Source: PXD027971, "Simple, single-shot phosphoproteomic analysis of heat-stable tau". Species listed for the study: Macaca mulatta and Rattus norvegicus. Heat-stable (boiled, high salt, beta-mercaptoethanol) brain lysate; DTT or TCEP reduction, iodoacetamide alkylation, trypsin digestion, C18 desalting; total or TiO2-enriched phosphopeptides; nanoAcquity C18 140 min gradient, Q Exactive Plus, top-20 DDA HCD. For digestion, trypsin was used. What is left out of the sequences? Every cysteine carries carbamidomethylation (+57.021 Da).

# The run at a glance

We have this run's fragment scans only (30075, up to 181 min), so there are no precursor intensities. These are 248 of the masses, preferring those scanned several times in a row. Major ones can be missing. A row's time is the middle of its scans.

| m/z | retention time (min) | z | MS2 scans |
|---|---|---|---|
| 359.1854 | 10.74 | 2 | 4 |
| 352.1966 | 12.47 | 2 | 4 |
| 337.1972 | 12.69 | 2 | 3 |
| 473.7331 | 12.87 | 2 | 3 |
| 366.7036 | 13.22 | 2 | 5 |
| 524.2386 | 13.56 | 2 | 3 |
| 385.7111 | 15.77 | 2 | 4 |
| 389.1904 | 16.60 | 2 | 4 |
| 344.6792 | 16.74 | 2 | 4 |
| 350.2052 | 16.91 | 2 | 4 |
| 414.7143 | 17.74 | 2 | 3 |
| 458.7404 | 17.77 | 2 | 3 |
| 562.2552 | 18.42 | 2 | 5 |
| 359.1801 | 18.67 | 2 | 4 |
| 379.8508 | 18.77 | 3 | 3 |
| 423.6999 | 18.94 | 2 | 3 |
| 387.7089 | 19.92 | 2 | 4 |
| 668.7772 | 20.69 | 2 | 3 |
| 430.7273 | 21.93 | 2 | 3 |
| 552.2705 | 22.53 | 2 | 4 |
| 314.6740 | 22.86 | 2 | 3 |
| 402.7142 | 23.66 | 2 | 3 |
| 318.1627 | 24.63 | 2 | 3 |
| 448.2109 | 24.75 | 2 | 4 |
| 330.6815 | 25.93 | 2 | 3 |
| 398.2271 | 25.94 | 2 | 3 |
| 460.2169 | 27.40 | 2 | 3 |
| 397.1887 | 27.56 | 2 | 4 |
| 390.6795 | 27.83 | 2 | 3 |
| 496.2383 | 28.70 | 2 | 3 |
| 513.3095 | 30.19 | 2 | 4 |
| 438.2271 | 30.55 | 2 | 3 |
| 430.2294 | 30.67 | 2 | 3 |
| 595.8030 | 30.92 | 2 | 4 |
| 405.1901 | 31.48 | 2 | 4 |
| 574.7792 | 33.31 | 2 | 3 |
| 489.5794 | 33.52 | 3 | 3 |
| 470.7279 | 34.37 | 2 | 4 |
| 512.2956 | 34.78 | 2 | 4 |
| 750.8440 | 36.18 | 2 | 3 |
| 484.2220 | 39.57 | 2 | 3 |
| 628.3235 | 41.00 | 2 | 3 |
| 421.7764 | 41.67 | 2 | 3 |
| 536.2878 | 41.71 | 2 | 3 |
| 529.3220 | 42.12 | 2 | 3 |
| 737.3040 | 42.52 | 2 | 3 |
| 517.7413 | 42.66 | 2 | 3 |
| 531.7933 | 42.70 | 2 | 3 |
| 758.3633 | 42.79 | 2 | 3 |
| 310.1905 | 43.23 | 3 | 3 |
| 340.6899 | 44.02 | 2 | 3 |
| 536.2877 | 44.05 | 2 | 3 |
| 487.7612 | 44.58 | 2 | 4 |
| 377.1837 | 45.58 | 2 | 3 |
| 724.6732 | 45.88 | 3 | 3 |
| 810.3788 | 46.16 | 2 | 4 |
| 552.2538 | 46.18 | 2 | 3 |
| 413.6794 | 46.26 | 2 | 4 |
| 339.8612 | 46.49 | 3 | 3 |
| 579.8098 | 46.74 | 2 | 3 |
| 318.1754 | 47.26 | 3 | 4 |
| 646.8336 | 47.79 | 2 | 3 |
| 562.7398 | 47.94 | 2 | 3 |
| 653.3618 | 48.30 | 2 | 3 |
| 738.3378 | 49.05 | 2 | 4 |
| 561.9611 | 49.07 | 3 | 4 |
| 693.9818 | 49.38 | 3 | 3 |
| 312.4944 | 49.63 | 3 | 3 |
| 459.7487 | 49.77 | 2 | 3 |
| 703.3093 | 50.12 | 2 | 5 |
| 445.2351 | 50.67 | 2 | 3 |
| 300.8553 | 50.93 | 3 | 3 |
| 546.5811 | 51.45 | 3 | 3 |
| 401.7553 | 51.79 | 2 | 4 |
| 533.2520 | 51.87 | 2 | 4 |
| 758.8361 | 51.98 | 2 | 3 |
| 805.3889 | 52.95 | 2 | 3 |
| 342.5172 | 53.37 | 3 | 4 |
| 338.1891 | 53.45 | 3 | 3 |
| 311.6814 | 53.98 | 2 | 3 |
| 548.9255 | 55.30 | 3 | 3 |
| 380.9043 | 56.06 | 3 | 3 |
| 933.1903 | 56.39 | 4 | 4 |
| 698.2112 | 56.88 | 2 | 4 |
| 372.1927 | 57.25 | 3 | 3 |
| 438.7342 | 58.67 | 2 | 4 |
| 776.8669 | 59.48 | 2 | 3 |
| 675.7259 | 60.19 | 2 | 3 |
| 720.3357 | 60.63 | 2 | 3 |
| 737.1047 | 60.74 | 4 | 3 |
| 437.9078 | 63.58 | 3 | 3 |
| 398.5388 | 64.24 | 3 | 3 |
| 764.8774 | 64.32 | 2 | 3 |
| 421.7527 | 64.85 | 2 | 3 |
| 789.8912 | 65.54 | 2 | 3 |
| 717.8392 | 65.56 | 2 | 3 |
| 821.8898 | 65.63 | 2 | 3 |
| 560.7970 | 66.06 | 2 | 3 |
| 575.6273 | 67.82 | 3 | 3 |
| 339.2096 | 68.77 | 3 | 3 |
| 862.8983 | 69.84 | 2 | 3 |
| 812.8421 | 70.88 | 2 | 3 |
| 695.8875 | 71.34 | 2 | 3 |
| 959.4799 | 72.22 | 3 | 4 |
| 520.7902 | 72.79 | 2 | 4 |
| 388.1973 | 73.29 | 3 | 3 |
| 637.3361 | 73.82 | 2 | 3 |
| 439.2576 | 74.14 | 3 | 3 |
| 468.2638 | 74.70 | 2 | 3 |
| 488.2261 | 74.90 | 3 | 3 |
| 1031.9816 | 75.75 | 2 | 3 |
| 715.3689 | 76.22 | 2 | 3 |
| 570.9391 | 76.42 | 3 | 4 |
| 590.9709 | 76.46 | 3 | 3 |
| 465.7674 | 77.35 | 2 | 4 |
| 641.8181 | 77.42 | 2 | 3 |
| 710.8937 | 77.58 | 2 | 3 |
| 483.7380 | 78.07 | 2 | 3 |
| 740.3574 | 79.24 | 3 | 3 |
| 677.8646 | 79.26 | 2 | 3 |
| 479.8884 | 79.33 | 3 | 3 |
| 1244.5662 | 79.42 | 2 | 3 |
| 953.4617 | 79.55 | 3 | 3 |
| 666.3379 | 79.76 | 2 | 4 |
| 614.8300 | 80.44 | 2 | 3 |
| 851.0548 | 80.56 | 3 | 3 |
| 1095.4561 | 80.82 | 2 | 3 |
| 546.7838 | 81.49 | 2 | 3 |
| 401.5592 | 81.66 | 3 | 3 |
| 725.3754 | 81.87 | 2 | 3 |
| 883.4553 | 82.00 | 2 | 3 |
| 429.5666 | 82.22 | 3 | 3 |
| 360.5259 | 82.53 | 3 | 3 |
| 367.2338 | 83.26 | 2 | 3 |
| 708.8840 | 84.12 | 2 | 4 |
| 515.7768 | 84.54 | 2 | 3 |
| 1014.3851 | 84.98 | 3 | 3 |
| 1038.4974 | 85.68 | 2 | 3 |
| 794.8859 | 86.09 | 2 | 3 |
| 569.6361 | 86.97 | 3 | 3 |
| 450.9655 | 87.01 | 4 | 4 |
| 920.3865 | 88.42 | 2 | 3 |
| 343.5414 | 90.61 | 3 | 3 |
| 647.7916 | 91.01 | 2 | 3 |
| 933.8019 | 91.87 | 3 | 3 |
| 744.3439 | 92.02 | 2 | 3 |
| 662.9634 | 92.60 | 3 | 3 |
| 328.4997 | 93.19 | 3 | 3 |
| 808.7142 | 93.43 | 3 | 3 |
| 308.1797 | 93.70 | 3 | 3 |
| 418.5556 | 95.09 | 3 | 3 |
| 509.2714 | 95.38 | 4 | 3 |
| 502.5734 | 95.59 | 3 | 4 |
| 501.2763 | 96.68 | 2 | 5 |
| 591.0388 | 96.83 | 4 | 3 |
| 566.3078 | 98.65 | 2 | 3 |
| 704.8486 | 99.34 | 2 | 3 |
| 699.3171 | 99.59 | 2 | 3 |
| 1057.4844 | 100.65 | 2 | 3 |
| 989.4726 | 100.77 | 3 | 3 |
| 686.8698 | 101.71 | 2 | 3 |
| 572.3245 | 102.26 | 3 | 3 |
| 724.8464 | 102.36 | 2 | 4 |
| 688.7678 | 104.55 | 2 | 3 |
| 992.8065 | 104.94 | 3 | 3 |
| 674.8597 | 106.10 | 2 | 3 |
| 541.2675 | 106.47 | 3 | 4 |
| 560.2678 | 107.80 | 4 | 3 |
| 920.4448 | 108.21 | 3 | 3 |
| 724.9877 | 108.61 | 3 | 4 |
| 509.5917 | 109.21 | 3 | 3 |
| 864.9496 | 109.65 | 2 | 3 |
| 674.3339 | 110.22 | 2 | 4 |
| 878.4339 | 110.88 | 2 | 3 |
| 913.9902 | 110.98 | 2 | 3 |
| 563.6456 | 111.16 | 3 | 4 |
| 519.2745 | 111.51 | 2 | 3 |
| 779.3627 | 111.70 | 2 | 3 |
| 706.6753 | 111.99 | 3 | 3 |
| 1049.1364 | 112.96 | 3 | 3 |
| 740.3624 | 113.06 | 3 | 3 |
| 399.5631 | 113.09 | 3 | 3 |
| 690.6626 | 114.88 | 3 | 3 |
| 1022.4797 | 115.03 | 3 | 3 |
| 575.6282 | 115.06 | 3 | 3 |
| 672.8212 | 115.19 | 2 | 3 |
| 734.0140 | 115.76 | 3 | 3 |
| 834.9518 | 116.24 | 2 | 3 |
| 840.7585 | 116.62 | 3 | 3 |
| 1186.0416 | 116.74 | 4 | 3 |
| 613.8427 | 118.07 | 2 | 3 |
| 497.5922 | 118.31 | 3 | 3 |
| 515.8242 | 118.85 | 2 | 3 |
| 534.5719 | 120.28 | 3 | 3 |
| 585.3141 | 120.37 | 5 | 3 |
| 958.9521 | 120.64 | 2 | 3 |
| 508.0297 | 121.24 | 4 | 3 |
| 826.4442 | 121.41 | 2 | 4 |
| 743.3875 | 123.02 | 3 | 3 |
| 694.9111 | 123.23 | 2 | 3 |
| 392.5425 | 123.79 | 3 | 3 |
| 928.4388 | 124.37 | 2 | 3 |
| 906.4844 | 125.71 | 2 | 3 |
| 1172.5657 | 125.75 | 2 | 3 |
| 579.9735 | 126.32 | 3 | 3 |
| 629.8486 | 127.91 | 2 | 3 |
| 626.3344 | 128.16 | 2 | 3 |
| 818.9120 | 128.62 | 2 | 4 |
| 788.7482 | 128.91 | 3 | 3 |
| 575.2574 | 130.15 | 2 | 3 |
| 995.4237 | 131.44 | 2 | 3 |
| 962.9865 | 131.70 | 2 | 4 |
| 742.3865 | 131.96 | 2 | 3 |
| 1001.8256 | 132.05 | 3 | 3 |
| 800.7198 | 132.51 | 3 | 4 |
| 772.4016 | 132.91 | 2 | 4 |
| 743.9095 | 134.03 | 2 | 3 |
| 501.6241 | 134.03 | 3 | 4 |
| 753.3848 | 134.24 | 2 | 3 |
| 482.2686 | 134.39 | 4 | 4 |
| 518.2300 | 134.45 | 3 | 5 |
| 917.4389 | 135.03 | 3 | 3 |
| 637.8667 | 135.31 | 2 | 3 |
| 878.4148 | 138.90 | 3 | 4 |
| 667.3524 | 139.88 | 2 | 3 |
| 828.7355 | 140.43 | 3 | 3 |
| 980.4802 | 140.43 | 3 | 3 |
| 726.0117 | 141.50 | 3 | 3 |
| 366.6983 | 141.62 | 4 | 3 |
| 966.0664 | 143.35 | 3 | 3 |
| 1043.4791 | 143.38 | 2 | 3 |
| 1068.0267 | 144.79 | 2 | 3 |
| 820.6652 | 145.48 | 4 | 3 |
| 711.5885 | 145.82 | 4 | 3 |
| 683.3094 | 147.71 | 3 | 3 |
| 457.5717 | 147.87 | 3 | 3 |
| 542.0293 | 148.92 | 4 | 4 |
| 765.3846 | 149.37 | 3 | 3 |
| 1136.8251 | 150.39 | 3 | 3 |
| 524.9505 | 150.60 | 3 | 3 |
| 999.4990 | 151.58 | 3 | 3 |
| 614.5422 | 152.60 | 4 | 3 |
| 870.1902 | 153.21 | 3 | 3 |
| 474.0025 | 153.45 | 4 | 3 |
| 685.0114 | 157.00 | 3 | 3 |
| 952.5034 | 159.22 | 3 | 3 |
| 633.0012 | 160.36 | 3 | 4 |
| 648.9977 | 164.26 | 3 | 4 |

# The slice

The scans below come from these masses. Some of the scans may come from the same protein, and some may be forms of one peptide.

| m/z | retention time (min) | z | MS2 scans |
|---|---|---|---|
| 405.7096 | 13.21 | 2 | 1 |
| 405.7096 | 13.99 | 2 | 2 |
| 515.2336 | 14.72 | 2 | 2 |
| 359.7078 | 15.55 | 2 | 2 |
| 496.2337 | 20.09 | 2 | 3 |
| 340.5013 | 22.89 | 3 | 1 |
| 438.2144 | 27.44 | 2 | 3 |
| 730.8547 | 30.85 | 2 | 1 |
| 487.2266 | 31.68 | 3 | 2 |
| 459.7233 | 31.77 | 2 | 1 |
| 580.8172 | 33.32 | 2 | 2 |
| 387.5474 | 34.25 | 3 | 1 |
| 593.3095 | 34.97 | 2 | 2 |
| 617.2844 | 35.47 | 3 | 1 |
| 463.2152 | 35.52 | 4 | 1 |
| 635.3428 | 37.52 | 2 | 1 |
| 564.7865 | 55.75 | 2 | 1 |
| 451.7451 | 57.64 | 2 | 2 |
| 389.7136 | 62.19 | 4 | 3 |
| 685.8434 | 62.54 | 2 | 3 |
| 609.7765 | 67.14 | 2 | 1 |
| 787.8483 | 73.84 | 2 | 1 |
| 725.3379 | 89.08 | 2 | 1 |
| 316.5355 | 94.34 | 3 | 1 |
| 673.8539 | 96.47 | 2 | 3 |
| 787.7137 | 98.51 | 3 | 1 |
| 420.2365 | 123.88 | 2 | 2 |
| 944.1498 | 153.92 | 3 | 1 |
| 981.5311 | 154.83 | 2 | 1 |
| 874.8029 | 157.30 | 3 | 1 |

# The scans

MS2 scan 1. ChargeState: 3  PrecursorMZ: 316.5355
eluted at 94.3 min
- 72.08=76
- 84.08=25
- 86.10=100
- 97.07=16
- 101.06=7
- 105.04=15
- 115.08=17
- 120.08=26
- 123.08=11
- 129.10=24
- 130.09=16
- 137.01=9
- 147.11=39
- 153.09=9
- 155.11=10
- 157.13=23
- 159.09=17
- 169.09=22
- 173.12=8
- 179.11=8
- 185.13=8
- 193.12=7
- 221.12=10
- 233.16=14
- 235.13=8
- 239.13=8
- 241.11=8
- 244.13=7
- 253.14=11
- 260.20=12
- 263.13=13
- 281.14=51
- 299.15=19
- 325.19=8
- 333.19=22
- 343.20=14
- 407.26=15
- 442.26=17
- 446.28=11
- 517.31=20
Possible sequences: {"DKVVVFLK": 0.99}
Annotated peaks:
72.08 imm V
84.08 imm K-NH3
86.10 imm L/I
120.08 imm F
129.10 y1-H2O
130.09 y1-NH3
147.11 y1
244.13 b2
260.20 y2
325.19 b3-H2O
343.20 b3
407.26 y3
442.26 b4

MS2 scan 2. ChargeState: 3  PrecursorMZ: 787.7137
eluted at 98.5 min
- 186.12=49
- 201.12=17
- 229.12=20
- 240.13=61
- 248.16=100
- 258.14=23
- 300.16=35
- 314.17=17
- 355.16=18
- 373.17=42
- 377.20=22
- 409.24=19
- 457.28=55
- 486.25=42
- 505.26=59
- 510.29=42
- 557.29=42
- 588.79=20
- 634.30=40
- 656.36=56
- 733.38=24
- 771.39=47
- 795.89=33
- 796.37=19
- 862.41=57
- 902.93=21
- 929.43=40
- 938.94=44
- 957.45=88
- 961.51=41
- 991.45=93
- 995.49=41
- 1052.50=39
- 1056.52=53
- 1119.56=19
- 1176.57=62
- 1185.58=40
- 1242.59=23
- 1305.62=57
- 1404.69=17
Possible sequences: {"KEDIAVN(deam)GEVEGKEEVEQETK": 0.98}
Annotated peaks:
186.12 internal GK
201.12 internal DI-CO
229.12 internal DI
240.13 b2-H2O
248.16 y2
258.14 b2
300.16 internal DIA
355.16 b3-H2O
373.17 b3
377.20 y3
486.25 b4
505.26 y4
557.29 b5
588.79 y10 2+
634.30 y5
656.36 b6
733.38 y6
771.39 b7
795.89 y14 2+
862.41 y7
902.93 y16 2+
929.43 y17-H2O 2+
957.45 b9
991.45 y8
1052.50 y19 2+
1056.52 b10
1119.56 y9
1176.57 y10
1185.58 b11
1242.59 b12
1305.62 y11
1404.69 y12

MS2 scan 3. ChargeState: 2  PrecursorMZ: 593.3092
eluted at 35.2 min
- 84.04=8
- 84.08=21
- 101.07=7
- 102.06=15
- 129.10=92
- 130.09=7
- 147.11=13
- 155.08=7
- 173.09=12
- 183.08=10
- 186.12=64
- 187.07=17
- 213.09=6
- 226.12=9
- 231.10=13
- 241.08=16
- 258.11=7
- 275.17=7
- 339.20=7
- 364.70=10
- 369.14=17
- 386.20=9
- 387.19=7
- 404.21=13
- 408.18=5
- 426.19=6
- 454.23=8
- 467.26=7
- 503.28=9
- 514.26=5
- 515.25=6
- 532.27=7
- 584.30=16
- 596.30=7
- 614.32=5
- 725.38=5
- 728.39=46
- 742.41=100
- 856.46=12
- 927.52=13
Possible sequences: {"EEGKPLQQEK": 0.99}
Annotated peaks:
84.04 imm E-H2O
84.08 imm K-NH3
101.07 imm Q
102.06 a1
129.10 y1-H2O
130.09 y1-NH3
147.11 y1
231.10 a2
241.08 b2-H2O
339.20 internal PLQ
386.20 y3-H2O
387.19 y3-NH3
404.21 y3
426.19 b4-H2O
467.26 internal PLQQ
514.26 y4-H2O
515.25 y4-NH3
532.27 y4
584.30 parent-H2O 2+
596.30 internal PLQQE
725.38 y6-NH3
742.41 y6
927.52 y8

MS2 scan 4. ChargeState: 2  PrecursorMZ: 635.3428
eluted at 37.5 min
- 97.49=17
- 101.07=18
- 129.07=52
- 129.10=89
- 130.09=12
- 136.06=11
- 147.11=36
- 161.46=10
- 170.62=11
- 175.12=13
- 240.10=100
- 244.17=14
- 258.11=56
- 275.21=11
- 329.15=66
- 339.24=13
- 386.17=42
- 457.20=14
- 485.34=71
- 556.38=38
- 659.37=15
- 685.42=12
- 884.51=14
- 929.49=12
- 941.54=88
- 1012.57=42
Possible sequences: {"(ac)-SQAGAQEAPIKK": 0.99}
Annotated peaks:
101.07 imm Q
129.07 internal AG
129.10 y1-H2O
130.09 y1-NH3
147.11 y1
240.10 b2-H2O
258.11 b2
275.21 y2
329.15 b3
339.24 internal PIK
386.17 b4
457.20 b5
485.34 y4
556.38 y5
685.42 y6
884.51 y8
941.54 y9
1012.57 y10

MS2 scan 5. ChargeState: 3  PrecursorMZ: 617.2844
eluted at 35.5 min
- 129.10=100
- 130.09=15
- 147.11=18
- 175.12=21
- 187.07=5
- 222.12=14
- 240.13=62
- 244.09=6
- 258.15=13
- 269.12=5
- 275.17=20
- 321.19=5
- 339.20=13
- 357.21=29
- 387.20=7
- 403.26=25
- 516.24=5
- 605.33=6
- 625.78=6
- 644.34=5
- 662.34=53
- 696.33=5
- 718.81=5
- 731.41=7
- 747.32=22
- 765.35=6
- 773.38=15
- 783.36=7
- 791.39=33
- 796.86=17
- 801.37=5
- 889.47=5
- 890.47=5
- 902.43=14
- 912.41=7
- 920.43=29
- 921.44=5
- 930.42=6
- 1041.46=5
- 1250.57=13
Possible sequences: {"EKVGGEGGSEEEGSDKGAK": 0.99}
Annotated peaks:
129.10 y1-H2O
130.09 y1-NH3
147.11 y1
187.07 internal GE
240.13 b2-H2O
244.09 internal GGE
258.15 b2
275.17 y3
339.20 b3-H2O
357.21 b3
403.26 y4
516.24 y10-H2O 2+
605.33 y6
625.78 y13 2+
644.34 y7-H2O
662.34 y7
696.33 b8-H2O
718.81 y15 2+
747.32 y16 2+
773.38 y8-H2O
783.36 b9-H2O
791.39 y8
796.86 y17 2+
801.37 b9
902.43 y9-H2O
912.41 b10-H2O
920.43 y9
930.42 b10

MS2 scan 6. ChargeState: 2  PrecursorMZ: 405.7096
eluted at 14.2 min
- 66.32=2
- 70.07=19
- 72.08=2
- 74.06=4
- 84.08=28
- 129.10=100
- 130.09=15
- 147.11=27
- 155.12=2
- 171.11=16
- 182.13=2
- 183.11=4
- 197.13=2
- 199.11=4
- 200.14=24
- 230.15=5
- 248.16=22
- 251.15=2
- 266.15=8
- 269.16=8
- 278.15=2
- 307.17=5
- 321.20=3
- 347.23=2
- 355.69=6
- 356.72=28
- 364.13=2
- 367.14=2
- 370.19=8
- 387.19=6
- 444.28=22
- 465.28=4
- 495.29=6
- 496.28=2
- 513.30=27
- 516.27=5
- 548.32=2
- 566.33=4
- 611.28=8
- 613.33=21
Possible sequences: {"AKS(ph)PVTK": 0.99}
Annotated peaks:
70.07 imm P
72.08 imm V
74.06 imm T
84.08 imm K-NH3
129.10 y1-H2O
130.09 y1-NH3
147.11 y1
182.13 b2-H2O
183.11 b2-NH3
197.13 internal PV
200.14 b2
230.15 y2-H2O
248.16 y2
269.16 b3-H3PO4
321.20 y6-H3PO4 2+
347.23 y3
356.72 parent-H3PO4 2+
364.13 internal S(ph)PV
367.14 b3
370.19 y6 2+
444.28 y4
465.28 b5-H3PO4
513.30 y5-H3PO4
566.33 b6-H3PO4
611.28 y5

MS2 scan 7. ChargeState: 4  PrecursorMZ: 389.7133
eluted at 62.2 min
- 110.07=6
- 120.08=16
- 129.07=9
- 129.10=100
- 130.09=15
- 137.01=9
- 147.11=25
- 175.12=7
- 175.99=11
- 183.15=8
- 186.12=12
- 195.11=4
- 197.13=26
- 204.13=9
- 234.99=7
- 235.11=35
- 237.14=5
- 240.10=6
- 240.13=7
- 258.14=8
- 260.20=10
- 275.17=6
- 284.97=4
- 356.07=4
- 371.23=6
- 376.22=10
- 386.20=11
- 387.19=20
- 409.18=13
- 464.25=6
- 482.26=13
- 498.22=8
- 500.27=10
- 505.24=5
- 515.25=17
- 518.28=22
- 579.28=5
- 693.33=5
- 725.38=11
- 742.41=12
Possible sequences: {"EIKEEGKPLQQEK": 0.90}
Annotated peaks:
129.10 y1-H2O
130.09 y1-NH3
147.11 y1
258.14 y2-H2O
371.23 b3
386.20 y3-H2O
387.19 y3-NH3
482.26 b4-H2O
500.27 b4
515.25 y4-NH3
725.38 y6-NH3
742.41 y6

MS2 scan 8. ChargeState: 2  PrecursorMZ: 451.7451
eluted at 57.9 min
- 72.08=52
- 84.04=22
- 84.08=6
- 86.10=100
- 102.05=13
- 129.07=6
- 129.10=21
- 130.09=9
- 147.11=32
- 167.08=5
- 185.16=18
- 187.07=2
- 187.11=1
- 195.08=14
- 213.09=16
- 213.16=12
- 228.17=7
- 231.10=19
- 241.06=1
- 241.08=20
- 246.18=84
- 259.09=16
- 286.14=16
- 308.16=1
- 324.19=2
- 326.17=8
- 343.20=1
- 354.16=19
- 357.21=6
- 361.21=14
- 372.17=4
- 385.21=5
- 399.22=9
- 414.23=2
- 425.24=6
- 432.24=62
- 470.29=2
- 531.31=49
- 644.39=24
Possible sequences: {"EELVADVK": 0.99}
Annotated peaks:
72.08 imm V
84.04 imm E-H2O
84.08 imm K-NH3
86.10 imm L/I
102.05 a1
129.10 y1-H2O
130.09 y1-NH3
147.11 y1
185.16 internal LV-CO
187.07 internal AD
213.16 internal LV
228.17 y2-H2O
231.10 a2
241.08 b2-H2O
246.18 y2
259.09 b2
286.14 internal VAD
343.20 y3-H2O
354.16 b3-H2O
361.21 y3
372.17 b3
385.21 internal VADV
399.22 internal LVAD
414.23 y4-H2O
432.24 y4
531.31 y5
644.39 y6

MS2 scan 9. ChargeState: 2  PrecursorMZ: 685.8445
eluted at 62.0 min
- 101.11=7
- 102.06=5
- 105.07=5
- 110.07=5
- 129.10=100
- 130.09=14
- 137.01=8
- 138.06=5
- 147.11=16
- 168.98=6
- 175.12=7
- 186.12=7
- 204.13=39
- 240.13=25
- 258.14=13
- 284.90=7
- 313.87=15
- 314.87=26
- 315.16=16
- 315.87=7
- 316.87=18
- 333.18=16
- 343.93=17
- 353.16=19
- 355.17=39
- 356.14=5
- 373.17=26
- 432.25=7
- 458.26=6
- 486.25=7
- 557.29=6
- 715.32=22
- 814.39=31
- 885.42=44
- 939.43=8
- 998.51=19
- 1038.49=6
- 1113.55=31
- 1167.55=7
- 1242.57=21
Against scan 2, the neutral mass is about 990.44 Da lighter. Recurring here: scan 2's b2, b3, b4 and b5.
Possible sequences: {"KEDIAVN(-nh3)GEVEGK": 0.70, "anything else": 0.30}
Annotated peaks:
101.11 a1
102.06 imm E
129.10 y1-H2O
130.09 y1-NH3
147.11 y1
186.12 y2-H2O
204.13 y2
240.13 b2-H2O
258.14 b2
315.16 y3-H2O
333.18 y3
356.14 b3-NH3
373.17 b3
432.25 y4
458.26 a4
486.25 b4
557.29 b5
715.32 y7
814.39 y8
885.42 y9
939.43 b9
998.51 y10
1038.49 b10
1113.55 y11
1167.55 b11
1242.57 y12

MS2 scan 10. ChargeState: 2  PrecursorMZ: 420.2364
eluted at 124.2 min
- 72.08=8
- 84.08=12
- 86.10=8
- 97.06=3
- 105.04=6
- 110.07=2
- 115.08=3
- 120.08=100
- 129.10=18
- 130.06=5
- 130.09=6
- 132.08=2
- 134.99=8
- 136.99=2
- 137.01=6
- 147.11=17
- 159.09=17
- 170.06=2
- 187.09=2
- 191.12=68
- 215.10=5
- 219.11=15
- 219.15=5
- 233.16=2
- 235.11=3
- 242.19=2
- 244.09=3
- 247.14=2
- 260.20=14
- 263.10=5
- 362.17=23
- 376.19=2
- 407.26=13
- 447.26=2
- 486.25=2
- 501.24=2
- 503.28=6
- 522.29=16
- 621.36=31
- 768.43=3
Possible sequences: {"AFVDFLK": 0.99}
Annotated peaks:
72.08 imm V
84.08 imm K-NH3
86.10 imm L/I
120.08 imm F
129.10 y1-H2O
130.09 y1-NH3
147.11 y1
191.12 a2
215.10 internal VD
219.11 b2
219.15 internal FV-CO
235.11 internal DF-CO
242.19 y2-H2O
247.14 internal FV
260.20 y2
263.10 internal DF
362.17 internal FVD
376.19 internal DFL
407.26 y3
522.29 y4
621.36 y5
768.43 y6

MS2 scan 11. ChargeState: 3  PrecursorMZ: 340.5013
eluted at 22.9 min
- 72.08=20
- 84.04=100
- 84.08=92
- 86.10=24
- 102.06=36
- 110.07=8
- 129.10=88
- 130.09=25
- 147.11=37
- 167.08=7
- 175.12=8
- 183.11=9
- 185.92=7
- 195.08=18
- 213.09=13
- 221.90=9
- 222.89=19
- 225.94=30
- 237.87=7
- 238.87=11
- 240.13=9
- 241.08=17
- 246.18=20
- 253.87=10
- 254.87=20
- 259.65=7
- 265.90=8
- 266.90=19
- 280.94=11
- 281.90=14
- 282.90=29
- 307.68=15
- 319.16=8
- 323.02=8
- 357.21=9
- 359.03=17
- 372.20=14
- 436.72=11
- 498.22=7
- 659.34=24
Possible sequences: {"EEEEKEVK": 0.90}
Annotated peaks:
72.08 imm V
84.04 imm E-H2O
84.08 imm K-NH3
102.06 a1
129.10 y1-H2O
130.09 y1-NH3
147.11 y1
241.08 b2-H2O
246.18 y2
307.68 y5-H2O 2+
357.21 y3-H2O
372.20 y6-H2O 2+
436.72 y7-H2O 2+

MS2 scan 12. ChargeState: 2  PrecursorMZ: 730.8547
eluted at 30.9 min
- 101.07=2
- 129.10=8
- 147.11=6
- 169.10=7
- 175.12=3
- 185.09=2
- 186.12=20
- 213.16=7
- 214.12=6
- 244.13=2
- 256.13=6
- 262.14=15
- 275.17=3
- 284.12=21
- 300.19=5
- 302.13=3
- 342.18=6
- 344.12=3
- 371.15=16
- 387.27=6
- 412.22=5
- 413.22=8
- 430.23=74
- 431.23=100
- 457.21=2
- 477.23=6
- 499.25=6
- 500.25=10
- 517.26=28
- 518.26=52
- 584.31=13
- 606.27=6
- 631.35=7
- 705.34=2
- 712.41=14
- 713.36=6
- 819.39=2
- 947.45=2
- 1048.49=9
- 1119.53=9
Possible sequences: {"NVQATQNVESDQK": 0.99}
Annotated peaks:
101.07 imm Q
129.10 y1-H2O
147.11 y1
186.12 a2
214.12 b2
275.17 y2
342.18 b3
477.23 y4
606.27 y5
705.34 y6
819.39 y7
947.45 y8
1048.49 y9
1119.53 y10

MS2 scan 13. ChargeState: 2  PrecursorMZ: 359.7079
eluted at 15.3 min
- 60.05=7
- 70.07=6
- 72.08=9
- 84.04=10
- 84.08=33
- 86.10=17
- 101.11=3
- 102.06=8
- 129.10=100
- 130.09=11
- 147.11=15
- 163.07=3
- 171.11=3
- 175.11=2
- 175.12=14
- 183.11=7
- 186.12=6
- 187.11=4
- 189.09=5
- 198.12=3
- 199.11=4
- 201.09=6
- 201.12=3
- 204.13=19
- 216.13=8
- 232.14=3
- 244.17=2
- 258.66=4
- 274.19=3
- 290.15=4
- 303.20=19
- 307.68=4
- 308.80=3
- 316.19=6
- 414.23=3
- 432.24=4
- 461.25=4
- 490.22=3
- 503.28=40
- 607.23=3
Possible sequences: {"SKAEVGK": 0.99}
Annotated peaks:
60.05 a1
72.08 imm V
84.04 imm E-H2O
84.08 imm K-NH3
101.11 imm K
102.06 imm E
129.10 y1-H2O
130.09 y1-NH3
147.11 y1
186.12 y2-H2O
187.11 y2-NH3
198.12 b2-H2O
199.11 b2-NH3
204.13 y2
216.13 b2
303.20 y3
307.68 y6-NH3 2+
316.19 y6 2+
414.23 y4-H2O
432.24 y4
503.28 y5

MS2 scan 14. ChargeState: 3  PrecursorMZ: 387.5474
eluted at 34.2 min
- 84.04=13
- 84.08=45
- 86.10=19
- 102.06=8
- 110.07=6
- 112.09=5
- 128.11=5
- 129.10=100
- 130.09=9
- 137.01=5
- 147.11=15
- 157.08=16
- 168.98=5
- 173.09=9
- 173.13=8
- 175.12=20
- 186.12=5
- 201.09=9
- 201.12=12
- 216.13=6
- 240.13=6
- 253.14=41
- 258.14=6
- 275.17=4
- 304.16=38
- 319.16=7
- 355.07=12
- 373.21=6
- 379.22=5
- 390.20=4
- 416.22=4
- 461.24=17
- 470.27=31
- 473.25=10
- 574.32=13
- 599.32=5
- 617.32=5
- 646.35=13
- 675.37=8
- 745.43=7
Compared with scan 13, the neutral mass is about 442.22 Da heavier. Recurring here: that scan's b2 and y1. Moved by the same mass: scan 13's y2 to 646.35 (y6 here), y3 to 745.43 (y7 here).
Possible sequences: {"SKAEVGKGEQK": 0.99}
Annotated peaks:
84.04 imm E-H2O
84.08 imm K-NH3
102.06 imm E
129.10 y1-H2O
130.09 y1-NH3
147.11 y1
216.13 b2
258.14 b5 2+
275.17 y2
373.21 y7 2+
379.22 b8 2+
416.22 b4
461.24 y4
473.25 y9 2+
646.35 y6
745.43 y7

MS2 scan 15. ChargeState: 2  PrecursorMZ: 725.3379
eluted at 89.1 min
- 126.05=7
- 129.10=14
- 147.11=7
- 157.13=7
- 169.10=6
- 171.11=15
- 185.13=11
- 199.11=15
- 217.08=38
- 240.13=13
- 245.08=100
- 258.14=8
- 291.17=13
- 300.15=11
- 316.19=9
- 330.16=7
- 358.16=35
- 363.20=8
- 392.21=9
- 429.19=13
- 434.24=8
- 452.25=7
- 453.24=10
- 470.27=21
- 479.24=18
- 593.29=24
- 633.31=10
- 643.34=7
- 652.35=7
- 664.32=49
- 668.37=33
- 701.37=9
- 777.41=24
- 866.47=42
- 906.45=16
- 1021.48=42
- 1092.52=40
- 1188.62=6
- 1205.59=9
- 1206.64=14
Possible sequences: {"DELADEIANSTSGK": 0.99}
Annotated peaks:
129.10 y1-H2O
147.11 y1
157.13 internal LA-CO
185.13 internal LA
217.08 a2
245.08 b2
291.17 y3
300.15 internal LAD
330.16 a3
358.16 b3
392.21 y4
429.19 b4
479.24 y5
593.29 y6
664.32 y7
777.41 y8
906.45 y9
1021.48 y10
1092.52 y11
1205.59 y12
Likely interfering peptide: GSLAEAVGSPPPAATPTPTPPTR, charge 3, m/z 724.72; its peaks: b3 258.14, y4 470.27, y6 668.37, y8 866.47, y12 1206.64

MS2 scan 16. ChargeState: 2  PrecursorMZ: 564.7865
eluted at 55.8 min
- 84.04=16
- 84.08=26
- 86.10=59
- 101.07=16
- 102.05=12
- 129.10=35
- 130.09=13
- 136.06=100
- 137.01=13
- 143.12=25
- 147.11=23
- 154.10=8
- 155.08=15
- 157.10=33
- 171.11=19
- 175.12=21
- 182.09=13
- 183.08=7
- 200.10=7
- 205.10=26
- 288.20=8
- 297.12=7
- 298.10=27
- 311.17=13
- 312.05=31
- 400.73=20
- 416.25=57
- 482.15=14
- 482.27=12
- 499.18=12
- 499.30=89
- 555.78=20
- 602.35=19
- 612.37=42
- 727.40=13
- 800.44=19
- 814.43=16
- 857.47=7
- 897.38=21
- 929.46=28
Possible sequences: {"QADSDIPLNR": 0.98}
Annotated peaks:
84.04 imm Q-NH3
86.10 imm L/I
101.07 a1
175.12 y1
182.09 b2-H2O
183.08 b2-NH3
200.10 b2
297.12 b3-H2O
298.10 b3-NH3
482.27 y4-NH3
499.18 b5-H2O
499.30 y4
555.78 parent-H2O 2+
612.37 y5
727.40 y6
814.43 y7
929.46 y8
Likely interfering peptide: GLTGPTSVPATK, charge 2, m/z 564.82; its peaks: y1 147.11, b2 171.11, y4 416.25, y6 602.35, y8 800.44, y9 857.47

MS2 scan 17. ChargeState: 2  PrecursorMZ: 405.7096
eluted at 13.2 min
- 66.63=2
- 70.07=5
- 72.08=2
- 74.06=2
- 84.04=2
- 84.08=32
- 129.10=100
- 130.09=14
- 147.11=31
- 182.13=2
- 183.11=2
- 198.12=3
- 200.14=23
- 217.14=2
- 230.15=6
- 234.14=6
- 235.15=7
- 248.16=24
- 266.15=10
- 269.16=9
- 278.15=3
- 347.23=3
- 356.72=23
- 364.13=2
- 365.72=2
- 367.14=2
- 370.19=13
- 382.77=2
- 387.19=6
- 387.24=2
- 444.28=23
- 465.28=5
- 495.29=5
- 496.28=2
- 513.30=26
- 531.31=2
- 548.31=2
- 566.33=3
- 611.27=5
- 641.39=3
Same precursor as scan 6. The peaks in common include scan 6's b2, b3, y1, y2, y3, y4, y5 and y6 2+.
Possible sequences: {"AKS(ph)PVTK": 0.99}
Annotated peaks:
70.07 imm P
72.08 imm V
74.06 imm T
84.08 imm K-NH3
129.10 y1-H2O
130.09 y1-NH3
147.11 y1
182.13 b2-H2O
183.11 b2-NH3
200.14 b2
230.15 y2-H2O
248.16 y2
269.16 b3-H3PO4
347.23 y3
356.72 parent-H3PO4 2+
364.13 internal S(ph)PV
367.14 b3
370.19 y6 2+
444.28 y4
465.28 b5-H3PO4
513.30 y5-H3PO4
566.33 b6-H3PO4
611.27 y5
641.39 y6-H3PO4

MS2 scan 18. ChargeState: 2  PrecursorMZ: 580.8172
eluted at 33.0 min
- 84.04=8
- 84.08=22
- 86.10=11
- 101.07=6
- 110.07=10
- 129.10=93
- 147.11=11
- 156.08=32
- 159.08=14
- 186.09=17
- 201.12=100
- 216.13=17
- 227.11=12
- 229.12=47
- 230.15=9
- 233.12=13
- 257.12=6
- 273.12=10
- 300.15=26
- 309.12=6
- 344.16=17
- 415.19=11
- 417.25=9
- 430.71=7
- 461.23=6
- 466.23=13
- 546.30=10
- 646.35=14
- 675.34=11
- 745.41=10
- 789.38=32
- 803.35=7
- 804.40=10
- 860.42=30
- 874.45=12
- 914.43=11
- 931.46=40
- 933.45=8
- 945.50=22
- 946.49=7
Same neutral mass as scan 14, at another charge. Shared peaks include that scan's b2, y1, y4, y6 and y7.
Possible sequences: {"SKAEVGKGEQK": 0.90}
Annotated peaks:
84.04 imm E-H2O
84.08 imm K-NH3
101.07 imm Q
129.10 y1-H2O
147.11 y1
216.13 b2
461.23 y4
646.35 y6
745.41 y7
874.45 y8
945.50 y9
Likely interfering peptide: DIAANEENRK, charge 2, m/z 580.29; its peaks: b2 229.12, b3 300.15, y3 417.25, y4 546.30, y5 675.34, y6 789.38, y7 860.42, y8 931.46

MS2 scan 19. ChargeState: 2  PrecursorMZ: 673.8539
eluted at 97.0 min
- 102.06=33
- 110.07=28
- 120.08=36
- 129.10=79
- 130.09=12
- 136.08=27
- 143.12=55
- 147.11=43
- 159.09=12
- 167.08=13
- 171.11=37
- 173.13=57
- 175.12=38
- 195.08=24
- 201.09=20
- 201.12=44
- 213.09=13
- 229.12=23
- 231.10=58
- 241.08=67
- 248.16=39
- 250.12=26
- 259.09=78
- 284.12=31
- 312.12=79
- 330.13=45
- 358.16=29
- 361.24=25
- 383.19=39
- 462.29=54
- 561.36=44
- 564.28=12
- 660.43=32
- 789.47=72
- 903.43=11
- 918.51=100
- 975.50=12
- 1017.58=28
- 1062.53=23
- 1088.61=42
Possible sequences: {"EEAVEEVVTITK": 0.99}
Annotated peaks:
102.06 a1
129.10 y1-H2O
130.09 y1-NH3
143.12 internal AV-CO
147.11 y1
171.11 internal AV
173.13 internal VT-CO
201.09 internal EA
201.12 internal VT
229.12 internal VE
231.10 a2
241.08 b2-H2O
248.16 y2
259.09 b2
312.12 b3-H2O
330.13 b3
358.16 internal VEE
361.24 y3
462.29 y4
561.36 y5
660.43 y6
789.47 y7
918.51 y8
1017.58 y9
1088.61 y10

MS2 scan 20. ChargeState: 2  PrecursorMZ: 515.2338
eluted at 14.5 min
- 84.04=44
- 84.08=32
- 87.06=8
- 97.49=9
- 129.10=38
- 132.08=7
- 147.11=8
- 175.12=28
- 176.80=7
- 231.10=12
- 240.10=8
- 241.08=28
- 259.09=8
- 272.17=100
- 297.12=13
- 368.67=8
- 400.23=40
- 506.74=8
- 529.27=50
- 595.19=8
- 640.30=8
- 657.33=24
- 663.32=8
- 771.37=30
Possible sequences: {"EENQEQPR": 0.99}
Annotated peaks:
84.04 imm E-H2O
87.06 imm N
175.12 y1
231.10 a2
241.08 b2-H2O
259.09 b2
272.17 y2
400.23 y3
529.27 y4
640.30 y5-NH3
657.33 y5
771.37 y6

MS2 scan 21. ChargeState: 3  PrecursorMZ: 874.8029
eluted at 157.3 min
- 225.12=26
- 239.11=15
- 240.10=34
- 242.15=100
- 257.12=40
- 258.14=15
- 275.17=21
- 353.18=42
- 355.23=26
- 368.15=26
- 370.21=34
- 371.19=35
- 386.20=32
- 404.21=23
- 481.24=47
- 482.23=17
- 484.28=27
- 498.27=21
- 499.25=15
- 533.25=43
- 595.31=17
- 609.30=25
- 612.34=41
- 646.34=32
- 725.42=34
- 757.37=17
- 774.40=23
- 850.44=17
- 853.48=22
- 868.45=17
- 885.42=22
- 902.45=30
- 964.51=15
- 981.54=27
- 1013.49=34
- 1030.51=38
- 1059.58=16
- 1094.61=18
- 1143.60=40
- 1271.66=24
Possible sequences: unknown

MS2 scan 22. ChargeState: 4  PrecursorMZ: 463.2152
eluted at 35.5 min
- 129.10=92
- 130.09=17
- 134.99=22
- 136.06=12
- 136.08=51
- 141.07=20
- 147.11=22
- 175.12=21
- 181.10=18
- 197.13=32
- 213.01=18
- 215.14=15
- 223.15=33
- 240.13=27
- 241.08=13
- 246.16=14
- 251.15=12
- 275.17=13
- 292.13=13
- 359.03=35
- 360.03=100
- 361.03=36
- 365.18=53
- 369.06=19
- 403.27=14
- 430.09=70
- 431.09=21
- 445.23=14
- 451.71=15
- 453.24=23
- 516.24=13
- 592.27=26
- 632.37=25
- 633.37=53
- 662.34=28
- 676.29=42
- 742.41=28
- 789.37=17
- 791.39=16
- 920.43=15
The same neutral mass as scan 5, in a different charge state and at about the same time. Shared peaks include scan 5's y1, y3, y4, y7, y8 and y9.
Possible sequences: {"EKVGGEGGSEEEGSDKGAK": 0.90}
Annotated peaks:
129.10 y1-H2O
130.09 y1-NH3
147.11 y1
240.13 b2-H2O
275.17 y3
403.27 y4
451.71 y9-H2O 2+
453.24 b5-H2O
516.24 y10-H2O 2+
662.34 y7
791.39 y8
920.43 y9

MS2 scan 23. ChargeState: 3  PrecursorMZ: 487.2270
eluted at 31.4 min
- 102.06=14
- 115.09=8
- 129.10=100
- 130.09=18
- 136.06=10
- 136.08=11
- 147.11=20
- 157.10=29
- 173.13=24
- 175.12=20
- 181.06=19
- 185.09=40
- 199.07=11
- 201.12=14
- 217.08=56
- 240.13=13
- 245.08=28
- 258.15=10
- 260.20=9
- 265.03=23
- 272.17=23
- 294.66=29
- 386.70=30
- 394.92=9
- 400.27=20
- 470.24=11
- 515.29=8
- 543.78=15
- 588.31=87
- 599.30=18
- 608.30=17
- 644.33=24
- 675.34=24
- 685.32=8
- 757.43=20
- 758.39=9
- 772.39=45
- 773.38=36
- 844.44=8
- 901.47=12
Possible sequences: {"DEEGQKEEDKPR": 0.99}
Annotated peaks:
102.06 imm E
175.12 y1
217.08 a2
245.08 b2
258.15 y4 2+
272.17 y2
400.27 y3
515.29 y4
543.78 y9 2+
599.30 y10-H2O 2+
608.30 y10 2+
644.33 y5
901.47 y7

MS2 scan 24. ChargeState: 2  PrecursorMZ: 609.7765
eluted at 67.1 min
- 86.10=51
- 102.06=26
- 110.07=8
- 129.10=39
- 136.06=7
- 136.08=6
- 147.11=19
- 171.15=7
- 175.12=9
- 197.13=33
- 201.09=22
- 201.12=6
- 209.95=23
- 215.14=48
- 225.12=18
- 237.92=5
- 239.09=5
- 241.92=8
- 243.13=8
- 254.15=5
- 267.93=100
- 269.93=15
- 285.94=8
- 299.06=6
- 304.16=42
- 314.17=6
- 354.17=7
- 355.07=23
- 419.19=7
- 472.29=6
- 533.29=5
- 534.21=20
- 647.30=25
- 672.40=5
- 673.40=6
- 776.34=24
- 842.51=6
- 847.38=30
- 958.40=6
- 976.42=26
Possible sequences: {"ELEAELDDER": 0.99}
Annotated peaks:
86.10 imm L/I
102.06 a1
175.12 y1
201.09 internal EA
215.14 a2
225.12 b2-H2O
243.13 b2
304.16 y2
314.17 internal LEA
354.17 b3-H2O
419.19 y3
534.21 y4
647.30 y5
776.34 y6
847.38 y7
958.40 y8-H2O
976.42 y8

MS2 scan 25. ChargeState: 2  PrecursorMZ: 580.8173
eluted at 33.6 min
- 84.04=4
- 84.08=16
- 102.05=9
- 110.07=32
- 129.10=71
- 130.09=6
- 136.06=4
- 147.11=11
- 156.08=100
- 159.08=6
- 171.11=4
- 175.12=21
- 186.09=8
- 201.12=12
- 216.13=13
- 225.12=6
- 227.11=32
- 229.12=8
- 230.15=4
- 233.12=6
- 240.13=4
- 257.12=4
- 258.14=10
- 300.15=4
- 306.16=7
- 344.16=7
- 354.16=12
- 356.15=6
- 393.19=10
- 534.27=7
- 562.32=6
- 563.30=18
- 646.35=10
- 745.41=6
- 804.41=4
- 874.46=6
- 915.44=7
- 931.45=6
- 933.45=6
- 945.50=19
Same precursor as scan 18. Shared peaks include that scan's b2, y1, y6, y7, y8 and y9.
Possible sequences: {"SKAEVGKGEQK": 0.99}
Annotated peaks:
84.04 imm E-H2O
84.08 imm K-NH3
102.05 imm E
129.10 y1-H2O
130.09 y1-NH3
147.11 y1
216.13 b2
258.14 b5 2+
646.35 y6
745.41 y7
874.46 y8
945.50 y9

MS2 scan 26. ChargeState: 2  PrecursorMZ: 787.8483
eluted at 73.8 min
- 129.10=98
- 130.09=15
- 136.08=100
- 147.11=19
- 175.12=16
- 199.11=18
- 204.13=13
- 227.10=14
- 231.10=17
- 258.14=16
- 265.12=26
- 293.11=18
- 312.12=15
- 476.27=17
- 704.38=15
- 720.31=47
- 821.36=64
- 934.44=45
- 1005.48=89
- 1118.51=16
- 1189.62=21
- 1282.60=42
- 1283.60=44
Possible sequences: {"YEGGYALTSEEAER": 0.90}
Annotated peaks:
136.08 imm Y
175.12 y1
265.12 a2
293.11 b2
720.31 y6
821.36 y7
934.44 y8
1005.48 y9
1282.60 y12
1283.60 y12 M+1

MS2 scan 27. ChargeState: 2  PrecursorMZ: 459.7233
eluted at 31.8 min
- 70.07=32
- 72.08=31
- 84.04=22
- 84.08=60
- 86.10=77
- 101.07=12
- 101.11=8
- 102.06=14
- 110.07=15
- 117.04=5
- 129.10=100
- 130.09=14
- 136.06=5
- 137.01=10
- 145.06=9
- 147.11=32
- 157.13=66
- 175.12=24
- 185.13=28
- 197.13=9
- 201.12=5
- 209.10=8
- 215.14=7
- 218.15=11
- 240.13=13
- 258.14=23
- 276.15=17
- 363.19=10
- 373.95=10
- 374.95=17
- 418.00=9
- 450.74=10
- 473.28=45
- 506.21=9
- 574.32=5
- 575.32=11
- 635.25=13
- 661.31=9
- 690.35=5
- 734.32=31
Possible sequences: {"AIVEDDEK": 0.99}
Annotated peaks:
72.08 imm V
84.04 imm E-H2O
84.08 imm K-NH3
86.10 imm L/I
101.11 imm K
102.06 imm E
129.10 y1-H2O
130.09 y1-NH3
147.11 y1
157.13 a2
185.13 b2
258.14 y2-H2O
276.15 y2
506.21 y4
635.25 y5
734.32 y6

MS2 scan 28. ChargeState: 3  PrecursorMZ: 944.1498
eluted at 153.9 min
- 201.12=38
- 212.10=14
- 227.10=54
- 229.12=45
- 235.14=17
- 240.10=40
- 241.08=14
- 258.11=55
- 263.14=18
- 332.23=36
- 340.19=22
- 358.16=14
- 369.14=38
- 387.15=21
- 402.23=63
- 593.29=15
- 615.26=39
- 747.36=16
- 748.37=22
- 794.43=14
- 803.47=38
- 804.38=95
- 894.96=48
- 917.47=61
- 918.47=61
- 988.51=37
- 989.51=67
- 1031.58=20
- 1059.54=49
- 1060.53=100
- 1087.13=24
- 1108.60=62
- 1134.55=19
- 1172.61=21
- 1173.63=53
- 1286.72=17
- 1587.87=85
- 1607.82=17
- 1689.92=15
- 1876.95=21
Possible sequences: {"VEEQEPELTSTPNFVVEVIKN(deam)DGKK": 0.80, "anything else": 0.20}
Annotated peaks:
201.12 a2
229.12 b2
332.23 y3
340.19 internal PEL
358.16 b3
369.14 internal EEQ-H2O
387.15 internal EEQ
402.23 y7 2+
615.26 b5
794.43 y14 2+
803.47 y7
1031.58 y9
1108.60 y20 2+
1587.87 y14

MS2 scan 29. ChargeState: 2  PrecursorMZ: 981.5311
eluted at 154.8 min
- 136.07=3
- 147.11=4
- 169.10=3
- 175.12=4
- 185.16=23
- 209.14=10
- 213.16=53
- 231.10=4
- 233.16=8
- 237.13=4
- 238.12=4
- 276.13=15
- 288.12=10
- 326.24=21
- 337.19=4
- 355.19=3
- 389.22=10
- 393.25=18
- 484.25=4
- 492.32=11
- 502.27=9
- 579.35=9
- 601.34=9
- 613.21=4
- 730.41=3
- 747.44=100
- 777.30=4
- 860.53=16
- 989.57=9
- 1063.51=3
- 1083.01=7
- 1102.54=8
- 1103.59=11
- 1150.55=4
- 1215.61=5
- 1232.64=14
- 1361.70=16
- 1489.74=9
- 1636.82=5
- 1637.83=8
Possible sequences: {"VLIFQEENEIPASVFVK": 0.99}
Annotated peaks:
147.11 y1
169.10 internal PA
185.16 a2
213.16 b2
276.13 internal FQ
326.24 b3
355.19 internal PASV
389.22 internal IFQ
393.25 y3
492.32 y4
502.27 internal PASVF
579.35 y5
730.41 b6
747.44 y7
860.53 y8
989.57 y9
1102.54 b9
1103.59 y10
1215.61 b10
1232.64 y11
1361.70 y12
1489.74 y13
1636.82 y14
1637.83 y14 M+1

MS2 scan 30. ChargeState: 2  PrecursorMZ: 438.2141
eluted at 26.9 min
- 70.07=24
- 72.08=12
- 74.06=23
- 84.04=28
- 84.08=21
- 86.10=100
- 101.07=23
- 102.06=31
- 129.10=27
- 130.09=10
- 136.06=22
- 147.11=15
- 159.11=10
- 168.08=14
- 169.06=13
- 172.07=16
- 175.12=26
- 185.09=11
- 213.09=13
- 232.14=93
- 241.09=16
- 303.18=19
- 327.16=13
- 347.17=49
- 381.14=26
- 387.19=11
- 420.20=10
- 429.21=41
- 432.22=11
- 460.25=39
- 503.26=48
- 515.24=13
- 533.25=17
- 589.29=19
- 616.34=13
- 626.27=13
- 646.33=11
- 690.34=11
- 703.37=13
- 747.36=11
Possible sequences: {"QGTEIDGR": 0.99}
Annotated peaks:
74.06 imm T
84.04 imm E-H2O
86.10 imm L/I
101.07 a1
102.06 imm E
168.08 b2-H2O
169.06 b2-NH3
175.12 y1
232.14 y2
347.17 y3
429.21 parent-H2O 2+
460.25 y4
589.29 y5
626.27 b6-H2O
690.34 y6
747.36 y7

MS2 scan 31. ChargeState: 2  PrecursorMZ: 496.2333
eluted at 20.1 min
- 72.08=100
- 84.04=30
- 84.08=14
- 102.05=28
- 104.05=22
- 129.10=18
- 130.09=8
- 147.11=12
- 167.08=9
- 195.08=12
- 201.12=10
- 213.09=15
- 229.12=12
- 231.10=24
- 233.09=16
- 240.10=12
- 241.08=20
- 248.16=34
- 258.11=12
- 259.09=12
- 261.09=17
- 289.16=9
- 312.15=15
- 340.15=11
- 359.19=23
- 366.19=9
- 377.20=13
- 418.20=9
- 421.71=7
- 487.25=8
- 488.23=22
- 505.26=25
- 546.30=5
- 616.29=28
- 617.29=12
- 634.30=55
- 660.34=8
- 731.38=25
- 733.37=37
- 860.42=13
Relative to scan 2, this peptide measures about 1369.67 Da lighter. Shared peaks include scan 2's y2, y3, y4, y5 and y6.
Possible sequences: {"EEVEQETK": 0.99}
Annotated peaks:
72.08 imm V
84.04 imm E-H2O
84.08 imm K-NH3
102.05 a1
129.10 y1-H2O
130.09 y1-NH3
147.11 y1
201.12 internal EV-CO
229.12 internal EV
231.10 a2
240.10 internal EQ-H2O
241.08 b2-H2O
248.16 y2
258.11 internal EQ
259.09 b2
340.15 b3-H2O
359.19 y3-H2O
377.20 y3
487.25 y4-H2O
488.23 y4-NH3
505.26 y4
616.29 y5-H2O
634.30 y5
733.37 y6
Likely interfering peptide: MEANKENR, charge 2, m/z 496.23; its peaks: b2 261.09, y2 289.16, y3 418.20, y4 546.30, y5 660.34, y6 731.38, y7 860.42

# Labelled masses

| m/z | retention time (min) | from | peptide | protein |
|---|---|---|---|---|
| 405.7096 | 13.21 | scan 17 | AKS(ph)PVTK | NEFM |
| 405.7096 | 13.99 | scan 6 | AKS(ph)PVTK | NEFM |
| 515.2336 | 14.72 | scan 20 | EENQEQPR | SPARCL1 |
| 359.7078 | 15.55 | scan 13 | SKAEVGK | NEFM |
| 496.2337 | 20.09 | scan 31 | EEVEQETK | NEFM |
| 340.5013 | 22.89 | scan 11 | EEEEKEVK | NEFM |
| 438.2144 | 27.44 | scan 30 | QGTEIDGR | NCL |
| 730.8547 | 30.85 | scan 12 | NVQATQNVESDQK | PPP1R17 |
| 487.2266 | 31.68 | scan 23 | DEEGQKEEDKPR | PSIP1 |
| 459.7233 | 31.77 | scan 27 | AIVEDDEK | PPP1R17 |
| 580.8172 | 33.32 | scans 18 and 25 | SKAEVGKGEQK | NEFM |
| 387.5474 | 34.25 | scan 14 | SKAEVGKGEQK | NEFM |
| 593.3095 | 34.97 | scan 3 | EEGKPLQQEK | NEFM |
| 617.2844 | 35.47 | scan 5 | EKVGGEGGSEEEGSDKGAK | NEFM |
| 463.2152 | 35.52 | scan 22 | EKVGGEGGSEEEGSDKGAK | NEFM |
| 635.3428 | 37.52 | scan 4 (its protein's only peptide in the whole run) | (ac)-SQAGAQEAPIKK | MUSTN1 (rests on one peptide) |
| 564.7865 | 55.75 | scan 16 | QADSDIPLNR | Large ribosomal subunit protein mL62 (G7NGN4) |
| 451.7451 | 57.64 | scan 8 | EELVADVK | NEFM |
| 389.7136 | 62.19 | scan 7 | EIKEEGKPLQQEK | NEFM |
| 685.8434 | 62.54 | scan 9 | KEDIAVN(-nh3)GEVEGK (uncertain) | NEFM, if the peptide is right |
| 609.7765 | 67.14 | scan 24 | ELEAELDDER | MYH10 |
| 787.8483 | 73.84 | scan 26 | YEGGYALTSEEAER | CAVIN2 |
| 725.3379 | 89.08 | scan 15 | DELADEIANSTSGK | MYH10 |
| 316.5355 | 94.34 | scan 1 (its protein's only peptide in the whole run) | DKVVVFLK | GLRX5 (rests on one peptide) |
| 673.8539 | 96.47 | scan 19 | EEAVEEVVTITK | NEFM |
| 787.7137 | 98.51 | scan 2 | KEDIAVN(deam)GEVEGKEEVEQETK | NEFM |
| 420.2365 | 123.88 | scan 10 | AFVDFLK | C1QBP |
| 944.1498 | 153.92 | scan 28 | VEEQEPELTSTPNFVVEVIKN(deam)DGKK (uncertain) | C1QBP, if the peptide is right |
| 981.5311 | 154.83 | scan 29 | VLIFQEENEIPASVFVK | CAVIN2 |
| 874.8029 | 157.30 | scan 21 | unassigned | - |

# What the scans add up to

- Scans 2, 3, 5, 6, 7, 8, 11, 13, 14, 17, 18, 19, 22, 25 and 31: 11 peptides of Neurofilament medium polypeptide (NEFM, F6XT64). These scans cover residues 602-609, 629-635, 695-713, 743-754, 763-775, 778-796 and 800-820 of its 919 residues. Scan 9 may belong here too.
- Scans 12 and 27: 2 peptides of Protein phosphatase 1 regulatory subunit 17 (PPP1R17, G7MLJ2). These scans cover residues 49-61 and 141-148 of its 155 residues.
- Scans 15 and 24: 2 peptides of Myosin-10 (MYH10, A0A5F7ZJP4). These scans cover residues 1631-1640 and 1742-1755 of its 2007 residues.
- Scans 26 and 29: 2 peptides of Caveolae associated protein 2 (CAVIN2, F7BLE8). These scans cover residues 157-173 and 395-408 of its 425 residues.